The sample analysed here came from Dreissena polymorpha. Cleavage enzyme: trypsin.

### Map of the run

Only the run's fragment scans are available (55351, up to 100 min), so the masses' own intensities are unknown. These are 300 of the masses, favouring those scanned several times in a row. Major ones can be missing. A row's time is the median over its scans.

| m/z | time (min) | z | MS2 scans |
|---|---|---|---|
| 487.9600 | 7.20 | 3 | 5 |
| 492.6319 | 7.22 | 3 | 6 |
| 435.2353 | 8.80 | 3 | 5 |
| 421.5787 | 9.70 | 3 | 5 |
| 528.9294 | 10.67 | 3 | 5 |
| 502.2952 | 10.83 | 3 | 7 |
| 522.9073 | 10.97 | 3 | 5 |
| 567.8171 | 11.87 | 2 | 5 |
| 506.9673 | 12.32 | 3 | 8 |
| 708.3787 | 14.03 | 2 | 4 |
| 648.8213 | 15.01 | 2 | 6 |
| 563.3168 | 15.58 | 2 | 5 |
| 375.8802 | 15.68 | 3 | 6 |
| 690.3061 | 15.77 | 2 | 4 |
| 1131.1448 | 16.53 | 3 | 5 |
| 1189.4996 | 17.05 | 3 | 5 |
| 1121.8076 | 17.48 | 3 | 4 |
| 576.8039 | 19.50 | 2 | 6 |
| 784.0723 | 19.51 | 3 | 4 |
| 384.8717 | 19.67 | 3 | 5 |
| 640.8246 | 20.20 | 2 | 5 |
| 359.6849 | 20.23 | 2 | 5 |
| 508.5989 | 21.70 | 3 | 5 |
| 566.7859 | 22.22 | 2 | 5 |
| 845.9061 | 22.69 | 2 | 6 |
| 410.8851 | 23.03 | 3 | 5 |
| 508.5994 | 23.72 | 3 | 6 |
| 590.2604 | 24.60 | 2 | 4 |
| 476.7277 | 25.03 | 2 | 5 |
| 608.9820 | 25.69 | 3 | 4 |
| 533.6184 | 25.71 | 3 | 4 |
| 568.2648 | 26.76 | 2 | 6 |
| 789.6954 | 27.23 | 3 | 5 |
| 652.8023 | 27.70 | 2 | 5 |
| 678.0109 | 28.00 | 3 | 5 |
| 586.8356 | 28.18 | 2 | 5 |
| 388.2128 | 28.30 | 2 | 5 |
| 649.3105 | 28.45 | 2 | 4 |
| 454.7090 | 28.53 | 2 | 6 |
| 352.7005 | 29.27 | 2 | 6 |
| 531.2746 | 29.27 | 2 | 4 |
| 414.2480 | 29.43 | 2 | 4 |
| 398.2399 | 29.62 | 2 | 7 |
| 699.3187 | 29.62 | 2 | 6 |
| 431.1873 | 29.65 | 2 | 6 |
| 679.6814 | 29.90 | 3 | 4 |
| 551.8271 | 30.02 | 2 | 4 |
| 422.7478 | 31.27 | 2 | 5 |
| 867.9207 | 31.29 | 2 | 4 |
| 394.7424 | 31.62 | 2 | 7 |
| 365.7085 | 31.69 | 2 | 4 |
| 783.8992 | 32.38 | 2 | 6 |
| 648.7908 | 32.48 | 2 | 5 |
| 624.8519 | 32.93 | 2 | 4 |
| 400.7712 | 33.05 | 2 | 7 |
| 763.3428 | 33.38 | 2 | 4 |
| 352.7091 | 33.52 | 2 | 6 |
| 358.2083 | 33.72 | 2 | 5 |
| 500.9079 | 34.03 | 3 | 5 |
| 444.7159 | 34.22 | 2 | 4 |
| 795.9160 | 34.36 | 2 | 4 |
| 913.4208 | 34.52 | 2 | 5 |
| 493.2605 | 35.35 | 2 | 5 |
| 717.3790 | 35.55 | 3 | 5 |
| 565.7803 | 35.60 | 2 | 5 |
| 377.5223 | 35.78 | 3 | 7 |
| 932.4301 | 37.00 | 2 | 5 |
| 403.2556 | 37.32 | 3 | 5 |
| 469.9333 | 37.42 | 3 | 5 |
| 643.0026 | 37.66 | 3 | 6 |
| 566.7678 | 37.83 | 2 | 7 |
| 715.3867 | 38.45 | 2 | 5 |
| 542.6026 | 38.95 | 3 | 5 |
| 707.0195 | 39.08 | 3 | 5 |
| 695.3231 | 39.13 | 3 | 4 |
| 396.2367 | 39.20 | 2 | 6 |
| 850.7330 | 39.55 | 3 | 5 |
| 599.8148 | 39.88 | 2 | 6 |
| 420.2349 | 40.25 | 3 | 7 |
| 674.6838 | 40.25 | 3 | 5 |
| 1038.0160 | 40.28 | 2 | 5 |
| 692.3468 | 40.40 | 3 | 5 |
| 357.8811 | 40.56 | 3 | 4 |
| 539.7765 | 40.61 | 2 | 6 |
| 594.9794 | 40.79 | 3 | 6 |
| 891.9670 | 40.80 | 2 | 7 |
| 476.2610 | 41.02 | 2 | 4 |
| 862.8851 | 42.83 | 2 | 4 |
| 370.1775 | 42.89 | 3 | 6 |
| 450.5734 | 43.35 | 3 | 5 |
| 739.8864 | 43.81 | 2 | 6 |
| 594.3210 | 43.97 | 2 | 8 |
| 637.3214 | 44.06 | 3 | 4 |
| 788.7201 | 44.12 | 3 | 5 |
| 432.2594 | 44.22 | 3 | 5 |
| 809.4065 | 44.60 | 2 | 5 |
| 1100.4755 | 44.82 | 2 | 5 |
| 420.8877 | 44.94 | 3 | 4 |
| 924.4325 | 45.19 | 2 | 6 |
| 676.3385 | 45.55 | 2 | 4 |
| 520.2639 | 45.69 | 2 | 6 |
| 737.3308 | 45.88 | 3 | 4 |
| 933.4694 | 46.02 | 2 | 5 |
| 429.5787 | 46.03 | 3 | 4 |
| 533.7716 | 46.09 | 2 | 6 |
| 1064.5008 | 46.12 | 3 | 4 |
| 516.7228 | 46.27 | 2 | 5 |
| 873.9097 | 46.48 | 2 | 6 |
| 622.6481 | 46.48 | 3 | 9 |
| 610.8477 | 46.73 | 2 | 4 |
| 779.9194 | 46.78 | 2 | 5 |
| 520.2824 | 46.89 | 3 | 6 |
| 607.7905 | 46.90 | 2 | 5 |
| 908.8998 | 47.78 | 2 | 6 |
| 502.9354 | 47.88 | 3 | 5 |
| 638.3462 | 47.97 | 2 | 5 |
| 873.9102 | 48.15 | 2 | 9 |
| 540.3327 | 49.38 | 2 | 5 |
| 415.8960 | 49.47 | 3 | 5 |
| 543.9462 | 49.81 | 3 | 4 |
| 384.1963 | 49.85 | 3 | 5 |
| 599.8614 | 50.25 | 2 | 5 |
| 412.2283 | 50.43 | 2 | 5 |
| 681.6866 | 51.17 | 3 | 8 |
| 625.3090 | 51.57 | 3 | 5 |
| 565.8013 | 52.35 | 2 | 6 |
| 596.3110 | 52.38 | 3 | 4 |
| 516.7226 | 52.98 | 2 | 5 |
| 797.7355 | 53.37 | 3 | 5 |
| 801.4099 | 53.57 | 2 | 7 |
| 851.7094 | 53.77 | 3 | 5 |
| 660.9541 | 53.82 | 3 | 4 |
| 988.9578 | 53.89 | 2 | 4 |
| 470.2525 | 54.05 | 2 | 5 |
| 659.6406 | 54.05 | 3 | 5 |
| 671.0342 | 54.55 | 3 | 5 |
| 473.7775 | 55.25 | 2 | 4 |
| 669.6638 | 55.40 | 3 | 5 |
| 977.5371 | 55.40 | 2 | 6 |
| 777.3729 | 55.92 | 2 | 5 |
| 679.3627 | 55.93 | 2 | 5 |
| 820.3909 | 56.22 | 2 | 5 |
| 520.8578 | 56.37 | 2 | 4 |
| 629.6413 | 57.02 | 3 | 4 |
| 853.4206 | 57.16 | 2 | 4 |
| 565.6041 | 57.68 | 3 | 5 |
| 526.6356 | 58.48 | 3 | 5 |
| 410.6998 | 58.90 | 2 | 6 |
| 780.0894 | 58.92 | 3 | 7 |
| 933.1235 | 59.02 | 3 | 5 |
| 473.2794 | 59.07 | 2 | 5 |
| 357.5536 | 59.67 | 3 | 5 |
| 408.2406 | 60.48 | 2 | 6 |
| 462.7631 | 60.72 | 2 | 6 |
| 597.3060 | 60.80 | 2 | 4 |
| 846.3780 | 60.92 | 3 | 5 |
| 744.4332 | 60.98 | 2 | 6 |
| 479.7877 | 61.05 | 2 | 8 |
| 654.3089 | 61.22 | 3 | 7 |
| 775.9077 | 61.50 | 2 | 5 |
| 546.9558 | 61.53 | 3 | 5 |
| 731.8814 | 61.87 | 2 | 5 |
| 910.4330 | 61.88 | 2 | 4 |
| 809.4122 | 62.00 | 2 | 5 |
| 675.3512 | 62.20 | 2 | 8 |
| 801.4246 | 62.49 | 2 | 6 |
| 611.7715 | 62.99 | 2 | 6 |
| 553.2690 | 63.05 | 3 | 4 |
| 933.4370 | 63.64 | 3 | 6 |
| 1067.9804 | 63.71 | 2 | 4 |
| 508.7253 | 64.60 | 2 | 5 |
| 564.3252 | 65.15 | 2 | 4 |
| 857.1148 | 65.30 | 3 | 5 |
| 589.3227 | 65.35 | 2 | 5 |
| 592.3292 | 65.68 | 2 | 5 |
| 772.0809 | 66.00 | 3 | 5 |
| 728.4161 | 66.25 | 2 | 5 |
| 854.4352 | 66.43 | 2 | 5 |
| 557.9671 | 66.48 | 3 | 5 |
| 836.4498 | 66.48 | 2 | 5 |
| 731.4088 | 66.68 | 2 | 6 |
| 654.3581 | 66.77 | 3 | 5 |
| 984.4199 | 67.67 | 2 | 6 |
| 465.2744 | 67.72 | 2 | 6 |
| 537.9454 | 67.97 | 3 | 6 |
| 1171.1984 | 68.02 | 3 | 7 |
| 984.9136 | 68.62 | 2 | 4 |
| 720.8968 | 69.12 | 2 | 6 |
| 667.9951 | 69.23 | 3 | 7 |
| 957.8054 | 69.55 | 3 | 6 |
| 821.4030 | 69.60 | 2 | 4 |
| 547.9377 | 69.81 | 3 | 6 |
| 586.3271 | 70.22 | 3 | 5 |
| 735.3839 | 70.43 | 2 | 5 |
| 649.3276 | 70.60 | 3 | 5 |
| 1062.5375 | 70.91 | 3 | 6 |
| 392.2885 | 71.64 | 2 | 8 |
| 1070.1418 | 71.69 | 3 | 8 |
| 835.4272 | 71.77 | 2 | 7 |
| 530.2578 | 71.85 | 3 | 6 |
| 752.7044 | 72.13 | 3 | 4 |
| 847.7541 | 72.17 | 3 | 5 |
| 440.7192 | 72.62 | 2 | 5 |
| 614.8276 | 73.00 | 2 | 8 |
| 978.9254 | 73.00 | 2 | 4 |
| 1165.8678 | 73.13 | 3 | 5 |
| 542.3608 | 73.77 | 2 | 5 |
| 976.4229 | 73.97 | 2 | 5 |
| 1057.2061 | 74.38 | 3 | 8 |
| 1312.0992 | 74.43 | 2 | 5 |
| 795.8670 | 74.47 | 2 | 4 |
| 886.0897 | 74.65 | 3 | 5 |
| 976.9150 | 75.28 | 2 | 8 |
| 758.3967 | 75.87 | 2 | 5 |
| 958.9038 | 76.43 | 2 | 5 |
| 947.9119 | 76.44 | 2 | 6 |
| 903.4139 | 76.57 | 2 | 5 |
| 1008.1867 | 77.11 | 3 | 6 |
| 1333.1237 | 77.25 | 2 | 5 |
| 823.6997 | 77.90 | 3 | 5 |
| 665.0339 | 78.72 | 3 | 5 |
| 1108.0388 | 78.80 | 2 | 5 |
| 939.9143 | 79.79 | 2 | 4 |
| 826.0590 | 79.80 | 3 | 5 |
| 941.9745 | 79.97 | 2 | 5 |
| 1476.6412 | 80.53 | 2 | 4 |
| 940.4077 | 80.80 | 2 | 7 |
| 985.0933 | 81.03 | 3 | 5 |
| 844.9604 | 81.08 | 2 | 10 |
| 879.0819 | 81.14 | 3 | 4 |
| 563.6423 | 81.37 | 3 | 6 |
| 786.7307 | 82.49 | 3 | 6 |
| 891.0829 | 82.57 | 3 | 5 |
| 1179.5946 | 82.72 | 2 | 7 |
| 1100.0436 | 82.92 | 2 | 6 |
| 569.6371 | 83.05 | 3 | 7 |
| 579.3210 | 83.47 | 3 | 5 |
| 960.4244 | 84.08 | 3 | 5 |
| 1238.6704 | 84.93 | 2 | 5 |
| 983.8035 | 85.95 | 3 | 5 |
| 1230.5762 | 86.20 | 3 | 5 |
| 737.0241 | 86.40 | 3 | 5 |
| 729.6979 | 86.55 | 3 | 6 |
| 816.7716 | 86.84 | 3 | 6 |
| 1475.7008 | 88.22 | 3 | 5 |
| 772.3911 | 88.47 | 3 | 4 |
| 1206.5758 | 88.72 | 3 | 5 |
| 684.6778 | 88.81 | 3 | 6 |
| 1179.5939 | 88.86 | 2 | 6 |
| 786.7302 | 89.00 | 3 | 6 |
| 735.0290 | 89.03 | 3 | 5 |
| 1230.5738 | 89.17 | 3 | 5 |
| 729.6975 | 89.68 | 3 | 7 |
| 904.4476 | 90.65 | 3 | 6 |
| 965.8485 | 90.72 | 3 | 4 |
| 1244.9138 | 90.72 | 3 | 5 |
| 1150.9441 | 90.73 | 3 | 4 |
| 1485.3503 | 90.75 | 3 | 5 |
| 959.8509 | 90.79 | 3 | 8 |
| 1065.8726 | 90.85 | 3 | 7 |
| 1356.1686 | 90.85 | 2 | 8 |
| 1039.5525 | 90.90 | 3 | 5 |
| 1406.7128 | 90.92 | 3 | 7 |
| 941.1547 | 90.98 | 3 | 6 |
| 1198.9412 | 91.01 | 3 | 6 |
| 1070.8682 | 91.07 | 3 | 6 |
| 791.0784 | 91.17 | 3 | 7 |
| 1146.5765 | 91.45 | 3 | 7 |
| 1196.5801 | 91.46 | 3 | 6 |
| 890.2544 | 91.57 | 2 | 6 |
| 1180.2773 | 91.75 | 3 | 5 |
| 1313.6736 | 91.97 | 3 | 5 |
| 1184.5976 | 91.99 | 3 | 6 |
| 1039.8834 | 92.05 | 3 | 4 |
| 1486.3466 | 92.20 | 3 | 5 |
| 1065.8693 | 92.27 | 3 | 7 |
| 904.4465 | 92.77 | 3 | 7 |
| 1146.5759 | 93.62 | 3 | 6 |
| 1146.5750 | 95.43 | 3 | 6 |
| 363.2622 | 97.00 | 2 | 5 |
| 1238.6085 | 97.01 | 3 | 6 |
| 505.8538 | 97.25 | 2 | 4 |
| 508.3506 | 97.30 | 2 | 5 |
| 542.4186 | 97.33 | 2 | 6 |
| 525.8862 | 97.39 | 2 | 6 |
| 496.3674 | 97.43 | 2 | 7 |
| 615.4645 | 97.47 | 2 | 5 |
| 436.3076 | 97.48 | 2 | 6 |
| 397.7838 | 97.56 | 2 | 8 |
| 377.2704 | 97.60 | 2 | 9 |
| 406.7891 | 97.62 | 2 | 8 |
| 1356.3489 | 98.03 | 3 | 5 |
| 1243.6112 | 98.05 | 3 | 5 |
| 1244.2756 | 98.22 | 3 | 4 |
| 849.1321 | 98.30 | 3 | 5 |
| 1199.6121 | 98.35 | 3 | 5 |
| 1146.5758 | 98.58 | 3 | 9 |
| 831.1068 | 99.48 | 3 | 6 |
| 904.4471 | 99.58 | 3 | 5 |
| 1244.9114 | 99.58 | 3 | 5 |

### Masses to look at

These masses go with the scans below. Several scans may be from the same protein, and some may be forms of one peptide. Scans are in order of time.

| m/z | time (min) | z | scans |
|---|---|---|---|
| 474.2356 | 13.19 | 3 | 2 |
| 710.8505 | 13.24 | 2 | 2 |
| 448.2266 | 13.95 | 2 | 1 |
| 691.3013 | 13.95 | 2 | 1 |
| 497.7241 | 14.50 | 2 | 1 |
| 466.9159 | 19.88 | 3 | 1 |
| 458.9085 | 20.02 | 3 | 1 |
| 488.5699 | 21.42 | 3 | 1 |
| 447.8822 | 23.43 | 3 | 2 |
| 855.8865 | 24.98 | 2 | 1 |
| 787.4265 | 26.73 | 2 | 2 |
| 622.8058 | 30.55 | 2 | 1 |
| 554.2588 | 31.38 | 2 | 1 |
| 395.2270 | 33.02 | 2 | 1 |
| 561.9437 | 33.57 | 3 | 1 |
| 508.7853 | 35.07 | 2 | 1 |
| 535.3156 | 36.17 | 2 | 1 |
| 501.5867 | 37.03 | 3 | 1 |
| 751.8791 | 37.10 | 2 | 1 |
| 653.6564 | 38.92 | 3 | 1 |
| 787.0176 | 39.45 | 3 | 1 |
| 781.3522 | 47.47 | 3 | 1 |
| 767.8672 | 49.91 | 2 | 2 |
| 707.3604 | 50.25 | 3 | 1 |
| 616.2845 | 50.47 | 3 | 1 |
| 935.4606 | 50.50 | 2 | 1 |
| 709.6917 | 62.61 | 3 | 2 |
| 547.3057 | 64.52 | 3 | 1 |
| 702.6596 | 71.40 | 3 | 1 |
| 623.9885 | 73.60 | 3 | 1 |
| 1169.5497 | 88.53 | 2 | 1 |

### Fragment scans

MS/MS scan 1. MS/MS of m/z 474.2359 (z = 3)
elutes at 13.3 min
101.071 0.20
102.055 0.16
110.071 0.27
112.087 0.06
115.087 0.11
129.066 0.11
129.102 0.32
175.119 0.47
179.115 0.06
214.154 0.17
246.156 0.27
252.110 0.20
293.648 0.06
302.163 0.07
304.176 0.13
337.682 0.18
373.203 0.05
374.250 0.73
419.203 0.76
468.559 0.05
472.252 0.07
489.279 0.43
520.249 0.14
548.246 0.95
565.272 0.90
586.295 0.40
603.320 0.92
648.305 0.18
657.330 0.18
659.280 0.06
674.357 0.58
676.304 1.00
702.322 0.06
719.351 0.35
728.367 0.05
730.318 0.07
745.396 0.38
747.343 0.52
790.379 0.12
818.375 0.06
Peak identities: y1 = 175.119, y2 = 246.156, y3 = 374.250, y4 = 489.279, y5 = 603.320, y5^2+ = 302.163, y6 = 674.357, y6^2+ = 337.682, y7 = 745.396, y7^2+ = 373.203, b2 = 304.176, b3 = 419.203, b4 = 548.246, b5 = 676.304, b6 = 747.343, b7 = 818.375, y3-NH3^2+ = 179.115, y4-NH3 = 472.252, y5-NH3 = 586.295, y5-NH3^2+ = 293.648, y6-NH3 = 657.330, y7-NH3 = 728.367, b5-NH3 = 659.280, b6-NH3 = 730.318, a4 = 520.249, a5 = 648.305, a6 = 719.351, a7 = 790.379, precursor-NH3^3+ = 468.559, immonium Q = 101.071, immonium E = 102.055, immonium R-NH3 = 112.087
Potential peptides:
  RFDEQAANDKAR, 99%
From: HMG box domain-containing protein (DPMN_122294, A0A9D4JQ96)

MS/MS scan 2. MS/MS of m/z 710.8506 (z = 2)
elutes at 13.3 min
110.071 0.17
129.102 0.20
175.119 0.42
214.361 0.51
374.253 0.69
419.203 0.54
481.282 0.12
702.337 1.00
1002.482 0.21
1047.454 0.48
Same neutral mass as scan 1, in a different charge state and at about the same time. Recurring here: that scan's b3, y1 and y3.
Peak identities: y1 = 175.119, y3 = 374.253, y9 = 1002.482, b3 = 419.203, b9 = 1047.454, precursor-NH3^2+ = 702.337
Potential peptides:
  RFDEQAANDKAR, 90%
From: HMG box domain-containing protein (DPMN_122294, A0A9D4JQ96)

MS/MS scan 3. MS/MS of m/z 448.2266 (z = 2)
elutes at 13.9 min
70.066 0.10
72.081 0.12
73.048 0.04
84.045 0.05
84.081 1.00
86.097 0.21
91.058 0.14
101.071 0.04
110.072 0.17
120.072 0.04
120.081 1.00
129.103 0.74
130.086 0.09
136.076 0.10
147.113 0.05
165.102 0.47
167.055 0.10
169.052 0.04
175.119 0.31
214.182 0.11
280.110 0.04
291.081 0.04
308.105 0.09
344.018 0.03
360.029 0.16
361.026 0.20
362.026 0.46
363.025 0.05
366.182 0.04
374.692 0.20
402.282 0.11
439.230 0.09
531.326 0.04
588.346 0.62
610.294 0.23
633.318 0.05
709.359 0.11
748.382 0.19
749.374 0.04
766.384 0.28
Peak identities: y1 = 175.119, y3 = 402.282, y4 = 531.326, y5 = 588.346, y6 = 748.382, y6^2+ = 374.692, b2 = 308.105, y6-NH3^2+ = 366.182, a2 = 280.110, immonium V = 72.081, immonium E-H2O = 84.045, immonium K-NH3 = 84.081, immonium F = 120.081
Potential peptides:
  FC(cam)GEVKR, 98%
From: CYRIA/CYRIB Rac1 binding domain-containing protein (DPMN_115329, A0A9D4KLQ9)

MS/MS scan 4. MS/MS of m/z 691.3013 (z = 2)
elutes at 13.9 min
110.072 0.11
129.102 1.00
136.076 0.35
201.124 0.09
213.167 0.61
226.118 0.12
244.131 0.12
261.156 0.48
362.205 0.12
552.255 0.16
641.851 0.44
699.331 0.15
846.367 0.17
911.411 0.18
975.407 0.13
Peak identities: y3 = 261.156, y4 = 362.205, y7 = 699.331, y8 = 846.367, y9 = 975.407, y10^2+ = 552.255, y1-H2O = 129.102, y3-NH3 = 244.131, y9-CH4SO = 911.411, immonium Y = 136.076
Potential peptides:
  YDKEM(ox)SSYTGGK, 99%
From: HMG box domain-containing protein (DPMN_122294, A0A9D4JQ96)

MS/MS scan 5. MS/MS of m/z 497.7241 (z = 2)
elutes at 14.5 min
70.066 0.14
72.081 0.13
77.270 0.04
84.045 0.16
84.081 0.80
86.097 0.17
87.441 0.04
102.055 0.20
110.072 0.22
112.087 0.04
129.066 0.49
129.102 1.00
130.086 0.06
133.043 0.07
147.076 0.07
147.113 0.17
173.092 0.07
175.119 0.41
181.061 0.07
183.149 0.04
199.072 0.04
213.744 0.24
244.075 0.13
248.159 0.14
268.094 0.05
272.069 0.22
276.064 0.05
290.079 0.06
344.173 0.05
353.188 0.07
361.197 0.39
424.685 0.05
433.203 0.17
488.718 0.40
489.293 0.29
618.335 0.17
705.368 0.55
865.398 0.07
Peak identities: y1 = 175.119, y2 = 361.197, y3 = 489.293, y4 = 618.335, y5 = 705.368, y5^2+ = 353.188, y6 = 865.398, y6^2+ = 433.203, b2 = 290.079, y2-NH3 = 344.173, y6-NH3^2+ = 424.685, b2-H2O = 272.069, a1 = 102.055, precursor-H2O^2+ = 488.718, immonium E-H2O = 84.045, immonium K-NH3 = 84.081, immonium R-NH3 = 112.087, immonium C(cam) = 133.043
Potential peptides:
  EC(cam)SEKWR, 99%
From: HMG box domain-containing protein (DPMN_122294, A0A9D4JQ96)

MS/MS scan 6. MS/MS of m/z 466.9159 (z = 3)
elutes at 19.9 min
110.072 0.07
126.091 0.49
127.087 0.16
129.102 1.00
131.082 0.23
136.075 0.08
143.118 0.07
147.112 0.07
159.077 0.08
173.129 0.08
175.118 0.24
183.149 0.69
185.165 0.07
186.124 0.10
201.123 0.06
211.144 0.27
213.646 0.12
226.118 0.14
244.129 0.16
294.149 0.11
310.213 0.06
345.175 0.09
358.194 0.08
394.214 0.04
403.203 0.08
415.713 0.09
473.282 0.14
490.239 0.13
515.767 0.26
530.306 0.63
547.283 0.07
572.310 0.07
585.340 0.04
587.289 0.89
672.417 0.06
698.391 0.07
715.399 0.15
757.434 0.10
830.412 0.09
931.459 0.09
Peak identities: y1 = 175.118, y5 = 403.203, y6 = 490.239, y7 = 587.289, y7^2+ = 294.149, y8^2+ = 358.194, y9 = 830.412, y9^2+ = 415.713, y10 = 931.459, y11^2+ = 515.767, y12^2+ = 572.310, b2 = 159.077, b12-NH3^2+ = 547.283, a2 = 131.082, internal-PIV = 310.213, internal-TDK = 345.175
Potential peptides:
  SAPIVTDKPSGGGGR, 99%
From: WH2 domain-containing protein (DPMN_058840, A0A9D4C2V0)

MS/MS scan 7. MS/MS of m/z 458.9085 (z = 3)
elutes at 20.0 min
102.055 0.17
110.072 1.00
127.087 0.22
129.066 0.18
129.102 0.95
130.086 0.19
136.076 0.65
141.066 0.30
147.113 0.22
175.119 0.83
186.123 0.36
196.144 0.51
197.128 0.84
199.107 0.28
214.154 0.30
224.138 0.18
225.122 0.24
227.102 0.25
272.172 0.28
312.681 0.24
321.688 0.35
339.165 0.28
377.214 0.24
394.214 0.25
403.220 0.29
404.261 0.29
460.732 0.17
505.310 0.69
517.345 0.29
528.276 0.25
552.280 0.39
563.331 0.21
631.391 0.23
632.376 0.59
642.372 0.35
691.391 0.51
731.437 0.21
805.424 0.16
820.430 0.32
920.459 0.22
Peak identities: y1 = 147.113, y3 = 404.261, y4 = 505.310, y5 = 642.372, y5^2+ = 321.688, y6 = 805.424, y6^2+ = 403.220, y7 = 920.459, y7^2+ = 460.732, y1-H2O = 129.102, y1-NH3 = 130.086, y5-H2O^2+ = 312.681, y6-H2O^2+ = 394.214, b2-H2O = 224.138, b2-NH3 = 225.122, b3-NH3 = 339.165, b5-H2O = 552.280, a2 = 214.154, immonium H = 110.072, immonium Y = 136.076
Potential peptides:
  QLNVDYHTTRK, 99%
From: Integral membrane protein 2 (DPMN_134260, A0A9D4FZT3)

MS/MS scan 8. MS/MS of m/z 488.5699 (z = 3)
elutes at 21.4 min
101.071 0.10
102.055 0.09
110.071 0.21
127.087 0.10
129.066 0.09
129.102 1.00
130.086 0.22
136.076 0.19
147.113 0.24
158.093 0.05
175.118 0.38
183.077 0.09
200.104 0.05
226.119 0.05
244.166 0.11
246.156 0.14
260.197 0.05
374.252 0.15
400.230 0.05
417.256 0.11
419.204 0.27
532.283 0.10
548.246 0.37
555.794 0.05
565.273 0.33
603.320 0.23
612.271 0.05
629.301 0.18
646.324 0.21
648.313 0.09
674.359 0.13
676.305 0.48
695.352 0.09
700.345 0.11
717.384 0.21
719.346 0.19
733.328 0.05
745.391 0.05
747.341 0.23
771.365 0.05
Relative to scan 2, this peptide measures about 43.00 Da heavier. Shared peaks include scan 2's b3 and y1. Shifted by that mass: scan 2's y3 to 417.256.
Peak identities: y1 = 175.118, y2 = 246.156, y3 = 417.256, y4 = 532.283, y5 = 646.324, b3 = 419.204, b4 = 548.246, b5 = 676.305, b6 = 747.341, y1-NH3 = 158.093, y3-NH3 = 400.230, y5-NH3 = 629.301, a5 = 648.313, a6 = 719.346, immonium Q = 101.071, immonium E = 102.055
Potential peptides:
  RFDEQAANDK(carb)AR, 90%
From: HMG box domain-containing protein (DPMN_122294, A0A9D4JQ96)

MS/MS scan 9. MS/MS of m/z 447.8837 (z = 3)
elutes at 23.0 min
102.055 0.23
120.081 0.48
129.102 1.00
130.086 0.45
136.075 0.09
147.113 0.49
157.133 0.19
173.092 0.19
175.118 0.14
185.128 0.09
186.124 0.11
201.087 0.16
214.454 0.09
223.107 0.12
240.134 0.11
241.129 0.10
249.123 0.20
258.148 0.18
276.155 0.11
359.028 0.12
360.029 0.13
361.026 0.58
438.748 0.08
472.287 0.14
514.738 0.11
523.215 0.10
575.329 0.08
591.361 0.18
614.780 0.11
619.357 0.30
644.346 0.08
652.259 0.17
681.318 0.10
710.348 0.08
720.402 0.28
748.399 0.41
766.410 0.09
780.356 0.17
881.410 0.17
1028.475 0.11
Peak identities: y1 = 147.113, y2 = 276.155, y4 = 523.215, y5 = 652.259, y6 = 780.356, y7 = 881.410, y8 = 1028.475, y8^2+ = 514.738, y10^2+ = 614.780, b2 = 185.128, y1-H2O = 129.102, y1-NH3 = 130.086, y2-H2O = 258.148, y3-H2O^2+ = 173.092, a2 = 157.133, immonium E = 102.055, immonium F = 120.081
Potential peptides:
  IAEFTKEC(cam)SEK, 99%
From: HMG box domain-containing protein (DPMN_122294, A0A9D4JQ96)

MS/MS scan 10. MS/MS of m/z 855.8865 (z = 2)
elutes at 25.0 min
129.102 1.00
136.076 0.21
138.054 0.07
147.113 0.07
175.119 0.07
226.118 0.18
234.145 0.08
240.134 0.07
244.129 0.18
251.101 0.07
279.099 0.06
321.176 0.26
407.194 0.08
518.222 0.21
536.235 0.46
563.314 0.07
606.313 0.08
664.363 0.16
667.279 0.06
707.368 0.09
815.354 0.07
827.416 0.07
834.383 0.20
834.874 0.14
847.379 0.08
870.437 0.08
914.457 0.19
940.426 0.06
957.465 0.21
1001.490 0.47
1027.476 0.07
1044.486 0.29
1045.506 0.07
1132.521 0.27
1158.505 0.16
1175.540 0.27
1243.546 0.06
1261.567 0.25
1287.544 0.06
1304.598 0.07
Peak identities: y1 = 147.113, y2 = 234.145, y3 = 321.176, y6 = 606.313, y7 = 707.368, y8 = 870.437, y9 = 957.465, y10 = 1044.486, y11 = 1175.540, y12 = 1304.598, b2 = 279.099, b3 = 407.194, b4 = 536.235, b5 = 667.279, y1-H2O = 129.102, y9-NH3 = 940.426, y10-NH3 = 1027.476, y11-NH3 = 1158.505, y12-NH3 = 1287.544, b4-H2O = 518.222, a2 = 251.101, precursor-NH3^2+ = 847.379, internal-DK = 244.129, immonium Y = 136.076
Potential peptides:
  YDKEMSSYTGGK(carb)SSK, 60%
  other, 40%
From: HMG box domain-containing protein (DPMN_122294, A0A9D4JQ96), if the peptide is right

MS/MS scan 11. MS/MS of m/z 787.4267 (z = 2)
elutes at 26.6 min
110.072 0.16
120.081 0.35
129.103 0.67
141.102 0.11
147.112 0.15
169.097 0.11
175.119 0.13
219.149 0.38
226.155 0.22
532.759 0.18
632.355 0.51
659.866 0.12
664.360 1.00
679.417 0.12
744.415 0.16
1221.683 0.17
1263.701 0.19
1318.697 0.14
Peak identities: nothing assigned
Potential peptides: unidentified

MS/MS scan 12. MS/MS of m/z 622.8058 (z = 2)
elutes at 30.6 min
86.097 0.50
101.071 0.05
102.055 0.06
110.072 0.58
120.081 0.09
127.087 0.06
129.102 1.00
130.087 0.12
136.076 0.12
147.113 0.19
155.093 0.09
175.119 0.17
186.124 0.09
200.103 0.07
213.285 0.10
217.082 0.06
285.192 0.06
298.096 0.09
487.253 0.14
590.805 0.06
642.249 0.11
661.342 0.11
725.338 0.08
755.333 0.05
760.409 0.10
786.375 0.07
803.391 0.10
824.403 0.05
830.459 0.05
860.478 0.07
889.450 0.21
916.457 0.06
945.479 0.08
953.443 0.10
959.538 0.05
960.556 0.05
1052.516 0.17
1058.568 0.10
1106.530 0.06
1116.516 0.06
Peak identities: y1 = 175.119, y6 = 725.338, y7 = 824.403, y8 = 953.443, y9 = 1116.516, y6-CH4SO = 661.342, y7-CH4SO = 760.409, y8-CH4SO = 889.450, y9-CH4SO = 1052.516, precursor-CH4SO^2+ = 590.805, immonium E = 102.055, immonium F = 120.081, immonium Y = 136.076
Potential peptides:
  KYEVAM(ox)ANFR, 90%
From: HMG box domain-containing protein (DPMN_122294, A0A9D4JQ96)

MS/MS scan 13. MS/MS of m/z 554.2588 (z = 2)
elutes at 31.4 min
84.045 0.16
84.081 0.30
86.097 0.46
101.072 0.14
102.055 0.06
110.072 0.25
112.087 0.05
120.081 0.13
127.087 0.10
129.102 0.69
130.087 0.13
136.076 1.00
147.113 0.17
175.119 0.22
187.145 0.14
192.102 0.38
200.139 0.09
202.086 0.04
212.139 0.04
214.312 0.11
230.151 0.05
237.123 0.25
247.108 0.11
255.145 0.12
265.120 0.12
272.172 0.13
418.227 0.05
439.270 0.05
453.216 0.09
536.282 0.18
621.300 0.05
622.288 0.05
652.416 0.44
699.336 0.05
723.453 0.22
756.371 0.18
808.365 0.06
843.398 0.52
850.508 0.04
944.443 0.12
Peak identities: y1 = 175.119, y2 = 272.172, y4 = 536.282, y5 = 699.336, y6 = 756.371, y7 = 843.398, y8 = 944.443, b2 = 265.120, y2-NH3 = 255.145, b2-H2O = 247.108, a2 = 237.123, immonium R-NH3 = 112.087, immonium Y = 136.076
Potential peptides:
  YTSGYYTPR, 99%
From: Integral membrane protein 2 (DPMN_134260, A0A9D4FZT3)

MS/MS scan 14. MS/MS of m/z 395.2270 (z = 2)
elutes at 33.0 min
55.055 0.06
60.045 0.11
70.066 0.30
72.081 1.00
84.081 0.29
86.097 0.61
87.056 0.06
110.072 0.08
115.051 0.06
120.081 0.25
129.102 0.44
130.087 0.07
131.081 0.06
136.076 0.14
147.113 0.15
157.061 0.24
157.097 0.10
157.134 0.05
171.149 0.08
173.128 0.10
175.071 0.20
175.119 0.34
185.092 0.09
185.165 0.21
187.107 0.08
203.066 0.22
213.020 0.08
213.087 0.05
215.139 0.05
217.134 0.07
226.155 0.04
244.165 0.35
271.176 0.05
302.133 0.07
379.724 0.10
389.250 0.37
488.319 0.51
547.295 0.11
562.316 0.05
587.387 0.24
Peak identities: y1 = 175.119, y3 = 389.250, y4 = 488.319, y5 = 587.387, b2 = 203.066, b3 = 302.133, y2-NH3 = 271.176, a1 = 60.045, a2 = 175.071, internal-TL = 215.139, immonium V = 72.081, immonium L/I = 86.097
Potential peptides:
  SDVVTLR, 85%
  other, 15%
From: K Homology domain-containing protein (DPMN_129122, A0A9D4H8G3)

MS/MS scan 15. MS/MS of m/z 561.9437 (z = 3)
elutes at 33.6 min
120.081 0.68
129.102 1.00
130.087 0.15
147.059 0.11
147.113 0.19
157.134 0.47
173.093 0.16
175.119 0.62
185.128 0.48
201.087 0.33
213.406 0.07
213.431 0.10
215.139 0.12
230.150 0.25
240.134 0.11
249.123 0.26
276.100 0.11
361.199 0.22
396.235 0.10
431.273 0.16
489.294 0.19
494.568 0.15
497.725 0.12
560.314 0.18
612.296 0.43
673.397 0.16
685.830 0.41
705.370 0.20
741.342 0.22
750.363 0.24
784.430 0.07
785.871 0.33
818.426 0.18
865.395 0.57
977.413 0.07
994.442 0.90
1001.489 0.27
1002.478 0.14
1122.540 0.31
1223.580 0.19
Against scan 9, the neutral mass is about 342.18 Da heavier. The peaks in common include scan 9's b2. Moved by the same mass: scan 9's y1 to 489.294 (y3 here), y4 to 865.395 (y6 here), y5 to 994.442 (y7 here), y6 to 1122.540 (y8 here), y7 to 1223.580 (y9 here).
Peak identities: y1 = 175.119, y2 = 361.199, y3 = 489.294, y5 = 705.370, y6 = 865.395, y7 = 994.442, y7^2+ = 497.725, y8 = 1122.540, y9 = 1223.580, y9^2+ = 612.296, y10^2+ = 685.830, y12^2+ = 785.871, b2 = 185.128, y7-NH3 = 977.413, y11-H2O^2+ = 741.342, a2 = 157.134, internal-AE-CO = 173.093, internal-AE = 201.087, internal-TK = 230.150, internal-FT = 249.123, immonium F = 120.081
Potential peptides:
  IAEFTKEC(cam)SEKWR, 99%
From: HMG box domain-containing protein (DPMN_122294, A0A9D4JQ96)

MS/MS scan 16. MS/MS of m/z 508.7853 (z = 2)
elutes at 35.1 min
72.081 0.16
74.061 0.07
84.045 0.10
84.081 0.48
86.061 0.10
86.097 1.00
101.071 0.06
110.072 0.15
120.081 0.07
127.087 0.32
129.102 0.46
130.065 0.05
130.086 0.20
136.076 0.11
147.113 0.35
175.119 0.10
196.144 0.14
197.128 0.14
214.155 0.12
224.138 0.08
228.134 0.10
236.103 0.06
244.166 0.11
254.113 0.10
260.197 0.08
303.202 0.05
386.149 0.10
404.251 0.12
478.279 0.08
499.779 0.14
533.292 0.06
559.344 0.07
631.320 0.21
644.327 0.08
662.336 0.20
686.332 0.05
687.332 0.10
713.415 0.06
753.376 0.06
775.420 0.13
Peak identities: y1 = 147.113, y3 = 303.202, y4 = 404.251, y5 = 533.292, y6 = 662.336, y7 = 775.420, y1-H2O = 129.102, y1-NH3 = 130.086, y6-H2O = 644.327, b2-H2O = 224.138, b7-H2O = 753.376, a1 = 101.071, a2 = 214.155, precursor-H2O^2+ = 499.779, immonium V = 72.081, immonium T = 74.061, immonium E-H2O = 84.045, immonium K-NH3 = 84.081, immonium L/I = 86.097
Potential peptides:
  QLIEETGVK, 99%
From: K Homology domain-containing protein (DPMN_129122, A0A9D4H8G3)

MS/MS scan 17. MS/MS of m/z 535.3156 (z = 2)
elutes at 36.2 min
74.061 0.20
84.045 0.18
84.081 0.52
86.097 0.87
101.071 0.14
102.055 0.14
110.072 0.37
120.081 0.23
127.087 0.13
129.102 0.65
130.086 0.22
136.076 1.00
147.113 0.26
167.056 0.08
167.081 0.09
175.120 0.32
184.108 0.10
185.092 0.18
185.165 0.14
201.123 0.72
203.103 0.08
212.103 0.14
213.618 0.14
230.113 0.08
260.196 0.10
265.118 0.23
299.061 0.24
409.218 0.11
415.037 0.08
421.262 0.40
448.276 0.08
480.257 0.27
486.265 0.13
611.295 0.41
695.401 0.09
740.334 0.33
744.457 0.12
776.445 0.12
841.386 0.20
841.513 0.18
Peak identities: y1 = 147.113, y2 = 260.196, y6 = 744.457, y7 = 841.513, y7^2+ = 421.262, y1-H2O = 129.102, y1-NH3 = 130.086, a2 = 201.123, immonium E-H2O = 84.045, immonium K-NH3 = 84.081, immonium L/I = 86.097, immonium E = 102.055
Potential peptides:
  DIPNKELLK, 98%
From: HMG box domain-containing protein (DPMN_122294, A0A9D4JQ96)

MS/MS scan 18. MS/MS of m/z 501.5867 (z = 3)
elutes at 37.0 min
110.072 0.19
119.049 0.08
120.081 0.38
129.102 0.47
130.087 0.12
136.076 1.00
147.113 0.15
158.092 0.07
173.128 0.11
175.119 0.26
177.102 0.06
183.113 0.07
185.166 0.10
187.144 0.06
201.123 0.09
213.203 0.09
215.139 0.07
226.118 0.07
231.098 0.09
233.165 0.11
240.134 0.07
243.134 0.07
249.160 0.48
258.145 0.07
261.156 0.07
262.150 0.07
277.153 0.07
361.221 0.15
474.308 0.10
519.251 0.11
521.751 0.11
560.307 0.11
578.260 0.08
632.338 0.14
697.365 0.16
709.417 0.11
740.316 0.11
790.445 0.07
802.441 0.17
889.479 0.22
Peak identities: y1 = 147.113, y2 = 261.156, y5 = 560.307, y6 = 697.365, b2 = 277.153, y1-H2O = 129.102, y1-NH3 = 130.087, a2 = 249.160, immonium H = 110.072, immonium Y = 136.076
Potential peptides:
  YIEEATVHADLNK, 90%
From: CYRIA/CYRIB Rac1 binding domain-containing protein (DPMN_115329, A0A9D4KLQ9)

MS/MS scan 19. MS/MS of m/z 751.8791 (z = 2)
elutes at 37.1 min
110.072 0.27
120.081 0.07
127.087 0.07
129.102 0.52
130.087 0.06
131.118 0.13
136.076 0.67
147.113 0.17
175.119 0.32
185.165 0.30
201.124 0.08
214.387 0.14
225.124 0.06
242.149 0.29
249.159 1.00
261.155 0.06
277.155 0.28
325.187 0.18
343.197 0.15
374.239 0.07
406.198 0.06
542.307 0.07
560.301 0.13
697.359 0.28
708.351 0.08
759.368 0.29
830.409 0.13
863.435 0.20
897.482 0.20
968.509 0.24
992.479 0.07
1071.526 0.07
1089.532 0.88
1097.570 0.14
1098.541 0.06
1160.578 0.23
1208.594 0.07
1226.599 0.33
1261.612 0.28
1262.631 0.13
Same neutral mass as scan 18, at another charge and at about the same time. Shared peaks include scan 18's b2, y1, y2, y5 and y6.
Peak identities: y1 = 147.113, y2 = 261.155, y3 = 374.239, y5 = 560.301, y6 = 697.359, y8 = 897.482, y9 = 968.509, y10 = 1097.570, y11 = 1226.599, b2 = 277.155, b3 = 406.198, y1-H2O = 129.102, y1-NH3 = 130.087, y11-H2O = 1208.594, a2 = 249.159, internal-TV = 201.124, immonium H = 110.072, immonium Y = 136.076
Potential peptides:
  YIEEATVHADLNK, 99%
From: CYRIA/CYRIB Rac1 binding domain-containing protein (DPMN_115329, A0A9D4KLQ9)

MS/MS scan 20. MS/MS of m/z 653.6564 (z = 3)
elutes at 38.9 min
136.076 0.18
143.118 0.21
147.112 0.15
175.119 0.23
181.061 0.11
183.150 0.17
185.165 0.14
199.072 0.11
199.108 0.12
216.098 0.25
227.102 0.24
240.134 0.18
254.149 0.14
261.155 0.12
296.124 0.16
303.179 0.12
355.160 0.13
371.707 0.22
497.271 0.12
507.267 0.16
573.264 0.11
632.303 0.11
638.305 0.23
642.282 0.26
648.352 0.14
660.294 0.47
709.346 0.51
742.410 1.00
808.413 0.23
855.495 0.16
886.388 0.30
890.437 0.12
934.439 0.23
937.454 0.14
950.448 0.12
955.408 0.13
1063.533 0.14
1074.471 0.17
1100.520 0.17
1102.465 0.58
Peak identities: y1 = 175.119, y4 = 507.267, y5 = 638.305, y6 = 709.346, y7 = 808.413, y8 = 937.454, y9 = 1100.520, b2 = 216.098, b2-NH3 = 199.072, immonium Y = 136.076
Potential peptides:
  SQEEQKKYEVAMANFR with an M+1 precursor, 99%
From: HMG box domain-containing protein (DPMN_122294, A0A9D4JQ96)

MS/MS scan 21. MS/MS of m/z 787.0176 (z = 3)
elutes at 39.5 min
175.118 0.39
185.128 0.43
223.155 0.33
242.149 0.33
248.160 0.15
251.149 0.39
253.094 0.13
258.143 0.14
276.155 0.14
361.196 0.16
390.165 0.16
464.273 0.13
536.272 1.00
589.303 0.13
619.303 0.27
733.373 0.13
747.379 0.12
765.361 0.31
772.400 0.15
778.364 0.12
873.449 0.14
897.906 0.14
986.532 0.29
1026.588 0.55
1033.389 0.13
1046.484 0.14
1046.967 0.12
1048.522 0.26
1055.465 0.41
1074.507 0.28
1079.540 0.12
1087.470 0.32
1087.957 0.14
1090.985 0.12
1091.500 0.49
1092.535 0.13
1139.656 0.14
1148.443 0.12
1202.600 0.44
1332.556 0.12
Peak identities: y2 = 276.155, y4 = 536.272, y17^2+ = 1087.470, b2 = 185.128, b3 = 242.149, b11 = 1332.556, y2-H2O = 258.143, y17-CH4SO^2+ = 1055.465, internal-PYE = 390.165
Potential peptides:
  LAGEEWREMDDSQKM(ox)PYEK with an M+1 precursor, 75%
  LAGEEWREM(ox)DDSQKMPYEK with an M+1 precursor, 5%
  other, 20%
From: HMG box domain-containing protein (DPMN_122294, A0A9D4JQ96), if the peptide is right

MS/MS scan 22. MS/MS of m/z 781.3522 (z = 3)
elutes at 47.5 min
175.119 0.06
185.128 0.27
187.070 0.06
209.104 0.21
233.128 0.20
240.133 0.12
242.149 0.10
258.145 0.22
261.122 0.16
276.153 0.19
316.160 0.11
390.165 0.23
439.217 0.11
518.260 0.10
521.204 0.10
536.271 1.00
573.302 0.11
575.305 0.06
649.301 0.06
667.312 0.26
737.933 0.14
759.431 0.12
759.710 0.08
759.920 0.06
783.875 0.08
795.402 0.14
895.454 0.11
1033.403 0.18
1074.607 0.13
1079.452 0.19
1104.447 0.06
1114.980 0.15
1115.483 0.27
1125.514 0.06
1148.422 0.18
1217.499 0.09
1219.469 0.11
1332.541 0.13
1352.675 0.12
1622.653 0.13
Peak identities: y2 = 276.153, y3 = 439.217, y4 = 536.271, y5 = 667.312, y6 = 795.402, y9 = 1125.514, y17^2+ = 1079.452, y18^2+ = 1114.980, b2 = 185.128, b3 = 242.149, b11 = 1332.541, y2-H2O = 258.145, y4-H2O = 518.260, y5-H2O = 649.301, internal-GE = 187.070, internal-PY-CO = 233.128, internal-PY = 261.122, internal-PYE = 390.165, internal-MPYE = 521.204, y18^2+ iso1 = 1115.483
Potential peptides:
  LAGEEWREMDDSQKMPYEK, 99%
From: HMG box domain-containing protein (DPMN_122294, A0A9D4JQ96)

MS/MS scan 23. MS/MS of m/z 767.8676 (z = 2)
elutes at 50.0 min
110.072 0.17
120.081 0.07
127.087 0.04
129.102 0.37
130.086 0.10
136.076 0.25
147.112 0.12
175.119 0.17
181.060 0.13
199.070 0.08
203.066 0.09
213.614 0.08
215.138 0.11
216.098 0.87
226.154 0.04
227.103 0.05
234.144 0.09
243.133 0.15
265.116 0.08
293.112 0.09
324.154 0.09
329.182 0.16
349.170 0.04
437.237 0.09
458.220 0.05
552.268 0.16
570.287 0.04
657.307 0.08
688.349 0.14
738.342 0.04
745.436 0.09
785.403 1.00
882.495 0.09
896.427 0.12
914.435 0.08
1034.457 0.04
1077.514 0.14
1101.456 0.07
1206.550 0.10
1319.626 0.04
Peak identities: y1 = 147.112, y2 = 234.144, y3 = 349.170, y6 = 688.349, y7 = 785.403, y8 = 914.435, y9 = 1077.514, y10 = 1206.550, y11 = 1319.626, b2 = 216.098, b3 = 329.182, b4 = 458.220, y1-H2O = 129.102, y1-NH3 = 130.086, y8-H2O = 896.427, b2-NH3 = 199.070, internal-DS = 203.066, internal-IE-CO = 215.138, internal-EP = 227.103, internal-IE = 243.133, internal-EY-CO = 265.116, internal-EY = 293.112, internal-EPP = 324.154, internal-PPEI = 437.237, internal-PPEID = 552.268, immonium Y = 136.076
Potential peptides:
  SQIEYEPPEIDSK, 99%
From: Uncharacterized protein (DPMN_139118, A0A9D4G5F4)

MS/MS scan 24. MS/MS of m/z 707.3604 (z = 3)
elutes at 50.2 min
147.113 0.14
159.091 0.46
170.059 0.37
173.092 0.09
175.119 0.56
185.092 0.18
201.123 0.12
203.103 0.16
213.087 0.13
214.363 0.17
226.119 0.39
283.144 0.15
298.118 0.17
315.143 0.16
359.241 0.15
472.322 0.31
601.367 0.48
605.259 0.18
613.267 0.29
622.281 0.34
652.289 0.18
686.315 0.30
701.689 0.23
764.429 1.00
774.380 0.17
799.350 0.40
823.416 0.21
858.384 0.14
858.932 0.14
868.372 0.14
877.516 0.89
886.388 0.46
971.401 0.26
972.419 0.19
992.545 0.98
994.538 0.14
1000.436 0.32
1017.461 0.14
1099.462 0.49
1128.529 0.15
Peak identities: y1 = 175.119, y3 = 359.241, y4 = 472.322, y5 = 601.367, y6 = 764.429, y7 = 877.516, y8 = 992.545, b6 = 686.315, b8 = 886.388, b9 = 1000.436, b10 = 1128.529, b11^2+ = 622.281, b2-H2O = 213.087, b8-H2O = 868.372, a2 = 203.103, precursor-NH3^3+ = 701.689
Potential peptides:
  ETPRSDAENKDLYELALR, 99%
From: CYRIA/CYRIB Rac1 binding domain-containing protein (DPMN_115329, A0A9D4KLQ9)

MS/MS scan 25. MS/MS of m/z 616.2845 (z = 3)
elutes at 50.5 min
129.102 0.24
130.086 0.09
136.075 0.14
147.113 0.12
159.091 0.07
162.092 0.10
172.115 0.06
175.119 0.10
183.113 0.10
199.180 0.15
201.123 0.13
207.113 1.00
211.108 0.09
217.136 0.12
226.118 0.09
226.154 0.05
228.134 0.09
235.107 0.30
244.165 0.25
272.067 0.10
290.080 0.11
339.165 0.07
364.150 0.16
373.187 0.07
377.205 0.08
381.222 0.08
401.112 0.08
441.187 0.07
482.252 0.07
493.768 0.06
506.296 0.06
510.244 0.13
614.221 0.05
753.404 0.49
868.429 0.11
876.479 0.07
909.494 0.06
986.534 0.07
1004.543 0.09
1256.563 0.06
Peak identities: y1 = 147.113, y2 = 244.165, y3 = 381.222, y6 = 753.404, y6^2+ = 377.205, y7 = 868.429, y10 = 1256.563, b2 = 235.107, b3 = 364.150, y1-H2O = 129.102, y1-NH3 = 130.086, y2-H2O = 226.154, a2 = 207.113, internal-PQ = 226.118, internal-VQ = 228.134, internal-C(cam)E-H2O = 272.067, internal-C(cam)E = 290.080, internal-PQF = 373.187, internal-PQFH = 510.244
Potential peptides:
  SFEVQC(cam)EVDPQFHPK, 99%
From: K Homology domain-containing protein (DPMN_129122, A0A9D4H8G3)

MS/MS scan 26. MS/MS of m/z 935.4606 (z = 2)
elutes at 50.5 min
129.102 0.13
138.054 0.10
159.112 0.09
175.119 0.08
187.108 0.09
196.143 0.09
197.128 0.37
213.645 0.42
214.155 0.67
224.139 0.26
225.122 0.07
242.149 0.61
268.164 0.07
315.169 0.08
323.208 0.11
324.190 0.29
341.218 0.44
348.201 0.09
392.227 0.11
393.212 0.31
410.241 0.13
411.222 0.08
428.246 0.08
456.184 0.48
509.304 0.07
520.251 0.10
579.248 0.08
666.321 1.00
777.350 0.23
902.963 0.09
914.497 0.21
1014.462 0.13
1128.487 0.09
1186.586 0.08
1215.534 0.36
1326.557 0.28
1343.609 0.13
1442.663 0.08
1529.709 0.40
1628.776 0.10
Peak identities: y4 = 456.184, y6 = 666.321, y9 = 1014.462, y11 = 1215.534, y12 = 1343.609, y13 = 1442.663, y14 = 1529.709, y15 = 1628.776, b2 = 242.149, b3 = 341.218, b4 = 428.246, y7-NH3 = 777.350, y12-NH3 = 1326.557, b2-H2O = 224.139, b2-NH3 = 225.122, b3-H2O = 323.208, b3-NH3 = 324.190, b4-H2O = 410.241, b4-NH3 = 411.222, b5-H2O = 509.304, b11-H2O = 1186.586, a2 = 214.155, internal-VS-CO = 159.112, internal-VS = 187.108, internal-PLH = 348.201, internal-PLHGD = 520.251
Potential peptides:
  QLVSVQSNGYQPLHGDQ, 99%
From: Uncharacterized protein (DPMN_107034, A0A9D4K644)

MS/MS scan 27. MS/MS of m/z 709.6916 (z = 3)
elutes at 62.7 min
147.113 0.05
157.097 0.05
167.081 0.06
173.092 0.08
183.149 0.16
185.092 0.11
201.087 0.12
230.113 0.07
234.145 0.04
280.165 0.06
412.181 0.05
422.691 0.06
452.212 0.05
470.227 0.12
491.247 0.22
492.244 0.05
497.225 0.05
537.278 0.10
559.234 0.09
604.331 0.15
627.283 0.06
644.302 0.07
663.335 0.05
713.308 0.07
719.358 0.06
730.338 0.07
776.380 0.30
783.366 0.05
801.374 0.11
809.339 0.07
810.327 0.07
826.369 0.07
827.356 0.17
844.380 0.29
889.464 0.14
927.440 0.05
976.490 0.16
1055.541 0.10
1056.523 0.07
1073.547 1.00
Peak identities: y1 = 147.113, y2 = 234.145, y6 = 663.335, b14^2+ = 776.380, y3-NH3^2+ = 173.092, b9-H2O^2+ = 497.225
Potential peptides:
  EGIDKAMHEIQVISDVQSK, 60%
  other, 40%
From: K Homology domain-containing protein (DPMN_129122, A0A9D4H8G3), if the peptide is right

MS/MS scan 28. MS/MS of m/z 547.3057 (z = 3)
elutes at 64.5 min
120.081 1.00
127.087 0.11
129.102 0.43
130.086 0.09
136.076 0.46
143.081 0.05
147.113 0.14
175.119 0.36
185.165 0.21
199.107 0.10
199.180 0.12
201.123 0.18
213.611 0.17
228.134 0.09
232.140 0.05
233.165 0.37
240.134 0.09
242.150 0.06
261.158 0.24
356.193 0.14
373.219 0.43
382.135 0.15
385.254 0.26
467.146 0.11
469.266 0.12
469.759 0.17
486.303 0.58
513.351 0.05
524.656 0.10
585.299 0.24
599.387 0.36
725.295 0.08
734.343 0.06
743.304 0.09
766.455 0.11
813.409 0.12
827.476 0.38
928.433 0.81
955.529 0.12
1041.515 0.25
Peak identities: y1 = 175.119, y3 = 373.219, y4 = 486.303, y5 = 599.387, b5 = 585.299, b7 = 813.409, b8 = 928.433, b9 = 1041.515, y3-NH3 = 356.193, b2-NH3^2+ = 127.087
Potential peptides:
  LRGEEIDDLILPTR, 99%
From: Uncharacterized protein (DPMN_117890, A0A9D4GJ52)

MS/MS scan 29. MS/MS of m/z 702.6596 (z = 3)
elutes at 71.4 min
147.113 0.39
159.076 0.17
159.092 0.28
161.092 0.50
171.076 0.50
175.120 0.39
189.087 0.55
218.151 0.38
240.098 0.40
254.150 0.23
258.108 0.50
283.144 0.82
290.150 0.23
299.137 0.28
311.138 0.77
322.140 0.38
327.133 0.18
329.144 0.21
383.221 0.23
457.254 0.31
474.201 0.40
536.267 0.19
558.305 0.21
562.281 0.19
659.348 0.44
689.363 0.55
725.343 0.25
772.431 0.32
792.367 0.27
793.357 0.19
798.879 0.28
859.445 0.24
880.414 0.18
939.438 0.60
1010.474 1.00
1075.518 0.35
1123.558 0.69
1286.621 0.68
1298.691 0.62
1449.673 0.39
Peak identities: y1 = 147.113, y2 = 218.151, y6 = 792.367, y7 = 939.438, y8 = 1010.474, y9 = 1123.558, y9^2+ = 562.281, y10 = 1286.621, y11 = 1449.673, y11^2+ = 725.343, y12^2+ = 798.879, y13^2+ = 880.414, b2 = 189.087, b2-H2O = 171.076, b3-H2O = 258.108, b4-H2O = 329.144, a2 = 161.092, internal-SA = 159.076, internal-YF-CO = 283.144, internal-YY-CO = 299.137, internal-YF = 311.138, internal-SAY = 322.140, internal-YY = 327.133, internal-YFY = 474.201
Potential peptides:
  STSAYFYYLAFC(cam)REEAK, 99%
From: HMG box domain-containing protein (DPMN_122294, A0A9D4JQ96)

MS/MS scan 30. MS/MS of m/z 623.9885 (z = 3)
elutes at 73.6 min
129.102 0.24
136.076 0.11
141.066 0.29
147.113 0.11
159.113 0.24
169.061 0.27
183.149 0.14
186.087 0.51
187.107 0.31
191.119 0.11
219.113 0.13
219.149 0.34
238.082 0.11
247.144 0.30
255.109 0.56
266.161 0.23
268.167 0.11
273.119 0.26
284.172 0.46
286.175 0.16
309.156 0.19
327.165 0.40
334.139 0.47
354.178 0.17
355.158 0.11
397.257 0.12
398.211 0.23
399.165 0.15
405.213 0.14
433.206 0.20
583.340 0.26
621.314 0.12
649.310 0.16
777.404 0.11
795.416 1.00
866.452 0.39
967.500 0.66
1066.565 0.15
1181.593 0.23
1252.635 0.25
Peak identities: y1 = 147.113, y2 = 284.172, y3 = 397.257, y4 = 583.340, y6 = 795.416, y6^2+ = 398.211, y7 = 866.452, y8 = 967.500, y9 = 1066.565, y10 = 1181.593, y11 = 1252.635, b2 = 186.087, b3 = 273.119, y1-H2O = 129.102, y2-H2O = 266.161, y6-H2O = 777.404, b2-NH3 = 169.061, b3-H2O = 255.109, b4-H2O = 354.178, b4-NH3 = 355.158, internal-SV-CO = 159.113, internal-SV = 187.107, internal-FA-CO = 191.119, internal-FA = 219.113, internal-VF-CO = 219.149, internal-VF = 247.144, internal-SVV-H2O = 268.167, internal-SVV = 286.175, internal-FAD = 334.139, internal-PDW = 399.165, internal-VFAD = 433.206, internal-PDWLH = 649.310
Potential peptides:
  ANSVVFADVTAPDWLHK, 99%
From: K Homology domain-containing protein (DPMN_129122, A0A9D4H8G3)

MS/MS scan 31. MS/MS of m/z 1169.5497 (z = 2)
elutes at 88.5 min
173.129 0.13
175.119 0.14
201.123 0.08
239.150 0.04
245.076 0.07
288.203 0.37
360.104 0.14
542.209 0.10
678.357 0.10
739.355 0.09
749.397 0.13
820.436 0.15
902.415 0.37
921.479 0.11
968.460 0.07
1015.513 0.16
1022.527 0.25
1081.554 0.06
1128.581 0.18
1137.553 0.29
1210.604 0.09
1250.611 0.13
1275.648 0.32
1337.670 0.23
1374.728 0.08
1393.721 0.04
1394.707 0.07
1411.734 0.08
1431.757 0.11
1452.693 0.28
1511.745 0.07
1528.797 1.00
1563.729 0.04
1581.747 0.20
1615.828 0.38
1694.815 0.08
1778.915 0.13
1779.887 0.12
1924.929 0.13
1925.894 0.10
Peak identities: y1 = 175.119, y5 = 739.355, y6 = 902.415, y7 = 1015.513, y8 = 1128.581, y9 = 1275.648, y10 = 1374.728, y11 = 1431.757, y12 = 1528.797, y13 = 1615.828, y14 = 1778.915, b2 = 201.123, y12-NH3 = 1511.745, b5-H2O = 542.209, b14-H2O = 1581.747, a2 = 173.129, internal-DE = 245.076, internal-DDE = 360.104
Potential peptides:
  SIDDEYSPGVFLIYNWYTR, 99%
From: Uncharacterized protein (DPMN_107034, A0A9D4K644)

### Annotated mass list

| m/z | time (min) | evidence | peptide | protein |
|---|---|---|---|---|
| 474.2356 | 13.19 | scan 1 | RFDEQAANDKAR | HMG box domain-containing protein (A0A9D4JQ96) |
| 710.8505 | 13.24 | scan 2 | RFDEQAANDKAR | HMG box domain-containing protein (A0A9D4JQ96) |
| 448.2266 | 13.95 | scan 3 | FC(cam)GEVKR | CYRIA/CYRIB Rac1 binding domain-containing protein (A0A9D4KLQ9) |
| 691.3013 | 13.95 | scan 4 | YDKEM(ox)SSYTGGK | HMG box domain-containing protein (A0A9D4JQ96) |
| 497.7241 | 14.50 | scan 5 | EC(cam)SEKWR | HMG box domain-containing protein (A0A9D4JQ96) |
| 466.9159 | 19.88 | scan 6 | SAPIVTDKPSGGGGR | WH2 domain-containing protein (A0A9D4C2V0) |
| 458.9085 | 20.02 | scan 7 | QLNVDYHTTRK | Integral membrane protein 2 (A0A9D4FZT3) |
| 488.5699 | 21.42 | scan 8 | RFDEQAANDK(carb)AR | HMG box domain-containing protein (A0A9D4JQ96) |
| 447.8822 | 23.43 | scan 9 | IAEFTKEC(cam)SEK | HMG box domain-containing protein (A0A9D4JQ96) |
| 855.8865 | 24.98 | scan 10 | YDKEMSSYTGGK(carb)SSK (uncertain) | HMG box domain-containing protein (A0A9D4JQ96), if the peptide is right |
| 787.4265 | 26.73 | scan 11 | no label | - |
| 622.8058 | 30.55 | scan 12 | KYEVAM(ox)ANFR | HMG box domain-containing protein (A0A9D4JQ96) |
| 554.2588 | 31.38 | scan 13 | YTSGYYTPR | Integral membrane protein 2 (A0A9D4FZT3) |
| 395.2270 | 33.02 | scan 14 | SDVVTLR | K Homology domain-containing protein (A0A9D4H8G3) |
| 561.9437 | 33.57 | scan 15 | IAEFTKEC(cam)SEKWR | HMG box domain-containing protein (A0A9D4JQ96) |
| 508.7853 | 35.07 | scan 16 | QLIEETGVK | K Homology domain-containing protein (A0A9D4H8G3) |
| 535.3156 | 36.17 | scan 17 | DIPNKELLK | HMG box domain-containing protein (A0A9D4JQ96) |
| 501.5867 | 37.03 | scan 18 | YIEEATVHADLNK | CYRIA/CYRIB Rac1 binding domain-containing protein (A0A9D4KLQ9) |
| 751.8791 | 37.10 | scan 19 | YIEEATVHADLNK | CYRIA/CYRIB Rac1 binding domain-containing protein (A0A9D4KLQ9) |
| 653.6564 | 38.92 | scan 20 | SQEEQKKYEVAMANFR with an M+1 precursor | HMG box domain-containing protein (A0A9D4JQ96) |
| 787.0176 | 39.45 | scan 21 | LAGEEWREMDDSQKM(ox)PYEK with an M+1 precursor (uncertain) | HMG box domain-containing protein (A0A9D4JQ96), if the peptide is right |
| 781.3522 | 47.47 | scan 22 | LAGEEWREMDDSQKMPYEK | HMG box domain-containing protein (A0A9D4JQ96) |
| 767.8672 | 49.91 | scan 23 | SQIEYEPPEIDSK | Uncharacterized protein (A0A9D4G5F4) |
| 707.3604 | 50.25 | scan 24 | ETPRSDAENKDLYELALR | CYRIA/CYRIB Rac1 binding domain-containing protein (A0A9D4KLQ9) |
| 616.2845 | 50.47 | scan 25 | SFEVQC(cam)EVDPQFHPK | K Homology domain-containing protein (A0A9D4H8G3) |
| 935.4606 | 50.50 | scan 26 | QLVSVQSNGYQPLHGDQ | Uncharacterized protein (A0A9D4K644) |
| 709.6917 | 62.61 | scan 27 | EGIDKAMHEIQVISDVQSK (uncertain) | K Homology domain-containing protein (A0A9D4H8G3), if the peptide is right |
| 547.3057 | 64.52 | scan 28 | LRGEEIDDLILPTR | Uncharacterized protein (A0A9D4GJ52) |
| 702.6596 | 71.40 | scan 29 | STSAYFYYLAFC(cam)REEAK | HMG box domain-containing protein (A0A9D4JQ96) |
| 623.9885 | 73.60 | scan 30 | ANSVVFADVTAPDWLHK | K Homology domain-containing protein (A0A9D4H8G3) |
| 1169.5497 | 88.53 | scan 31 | SIDDEYSPGVFLIYNWYTR | Uncharacterized protein (A0A9D4K644) |

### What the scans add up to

- Scans 1, 2, 4, 5, 8, 9, 12, 15, 17, 20, 22 and 29: 10 peptides of HMG box domain-containing protein (DPMN_122294, A0A9D4JQ96). These scans cover residues 24-40, 49-61, 70-93, 125-152 and 154-169 of its 198 residues. Scans 10 and 21 may belong here too.
- Scans 3, 18, 19 and 24: 3 peptides of CYRIA/CYRIB Rac1 binding domain-containing protein (DPMN_115329, A0A9D4KLQ9). These scans cover residues 319-331, 396-402 and 635-652 of its 920 residues.
- Scans 7 and 13: 2 peptides of Integral membrane protein 2 (DPMN_134260, A0A9D4FZT3). These scans cover residues 37-47 and 187-195 of its 266 residues.
- Scans 14, 16, 25 and 30: 4 peptides of K Homology domain-containing protein (DPMN_129122, A0A9D4H8G3). These scans cover residues 169-177, 283-299, 473-479 and 962-976 of its 1188 residues. Scan 27 may belong here too.
- Scans 26 and 31: 2 peptides of Uncharacterized protein (DPMN_107034, A0A9D4K644). These scans cover residues 247-265 and 402-418 of its 418 residues.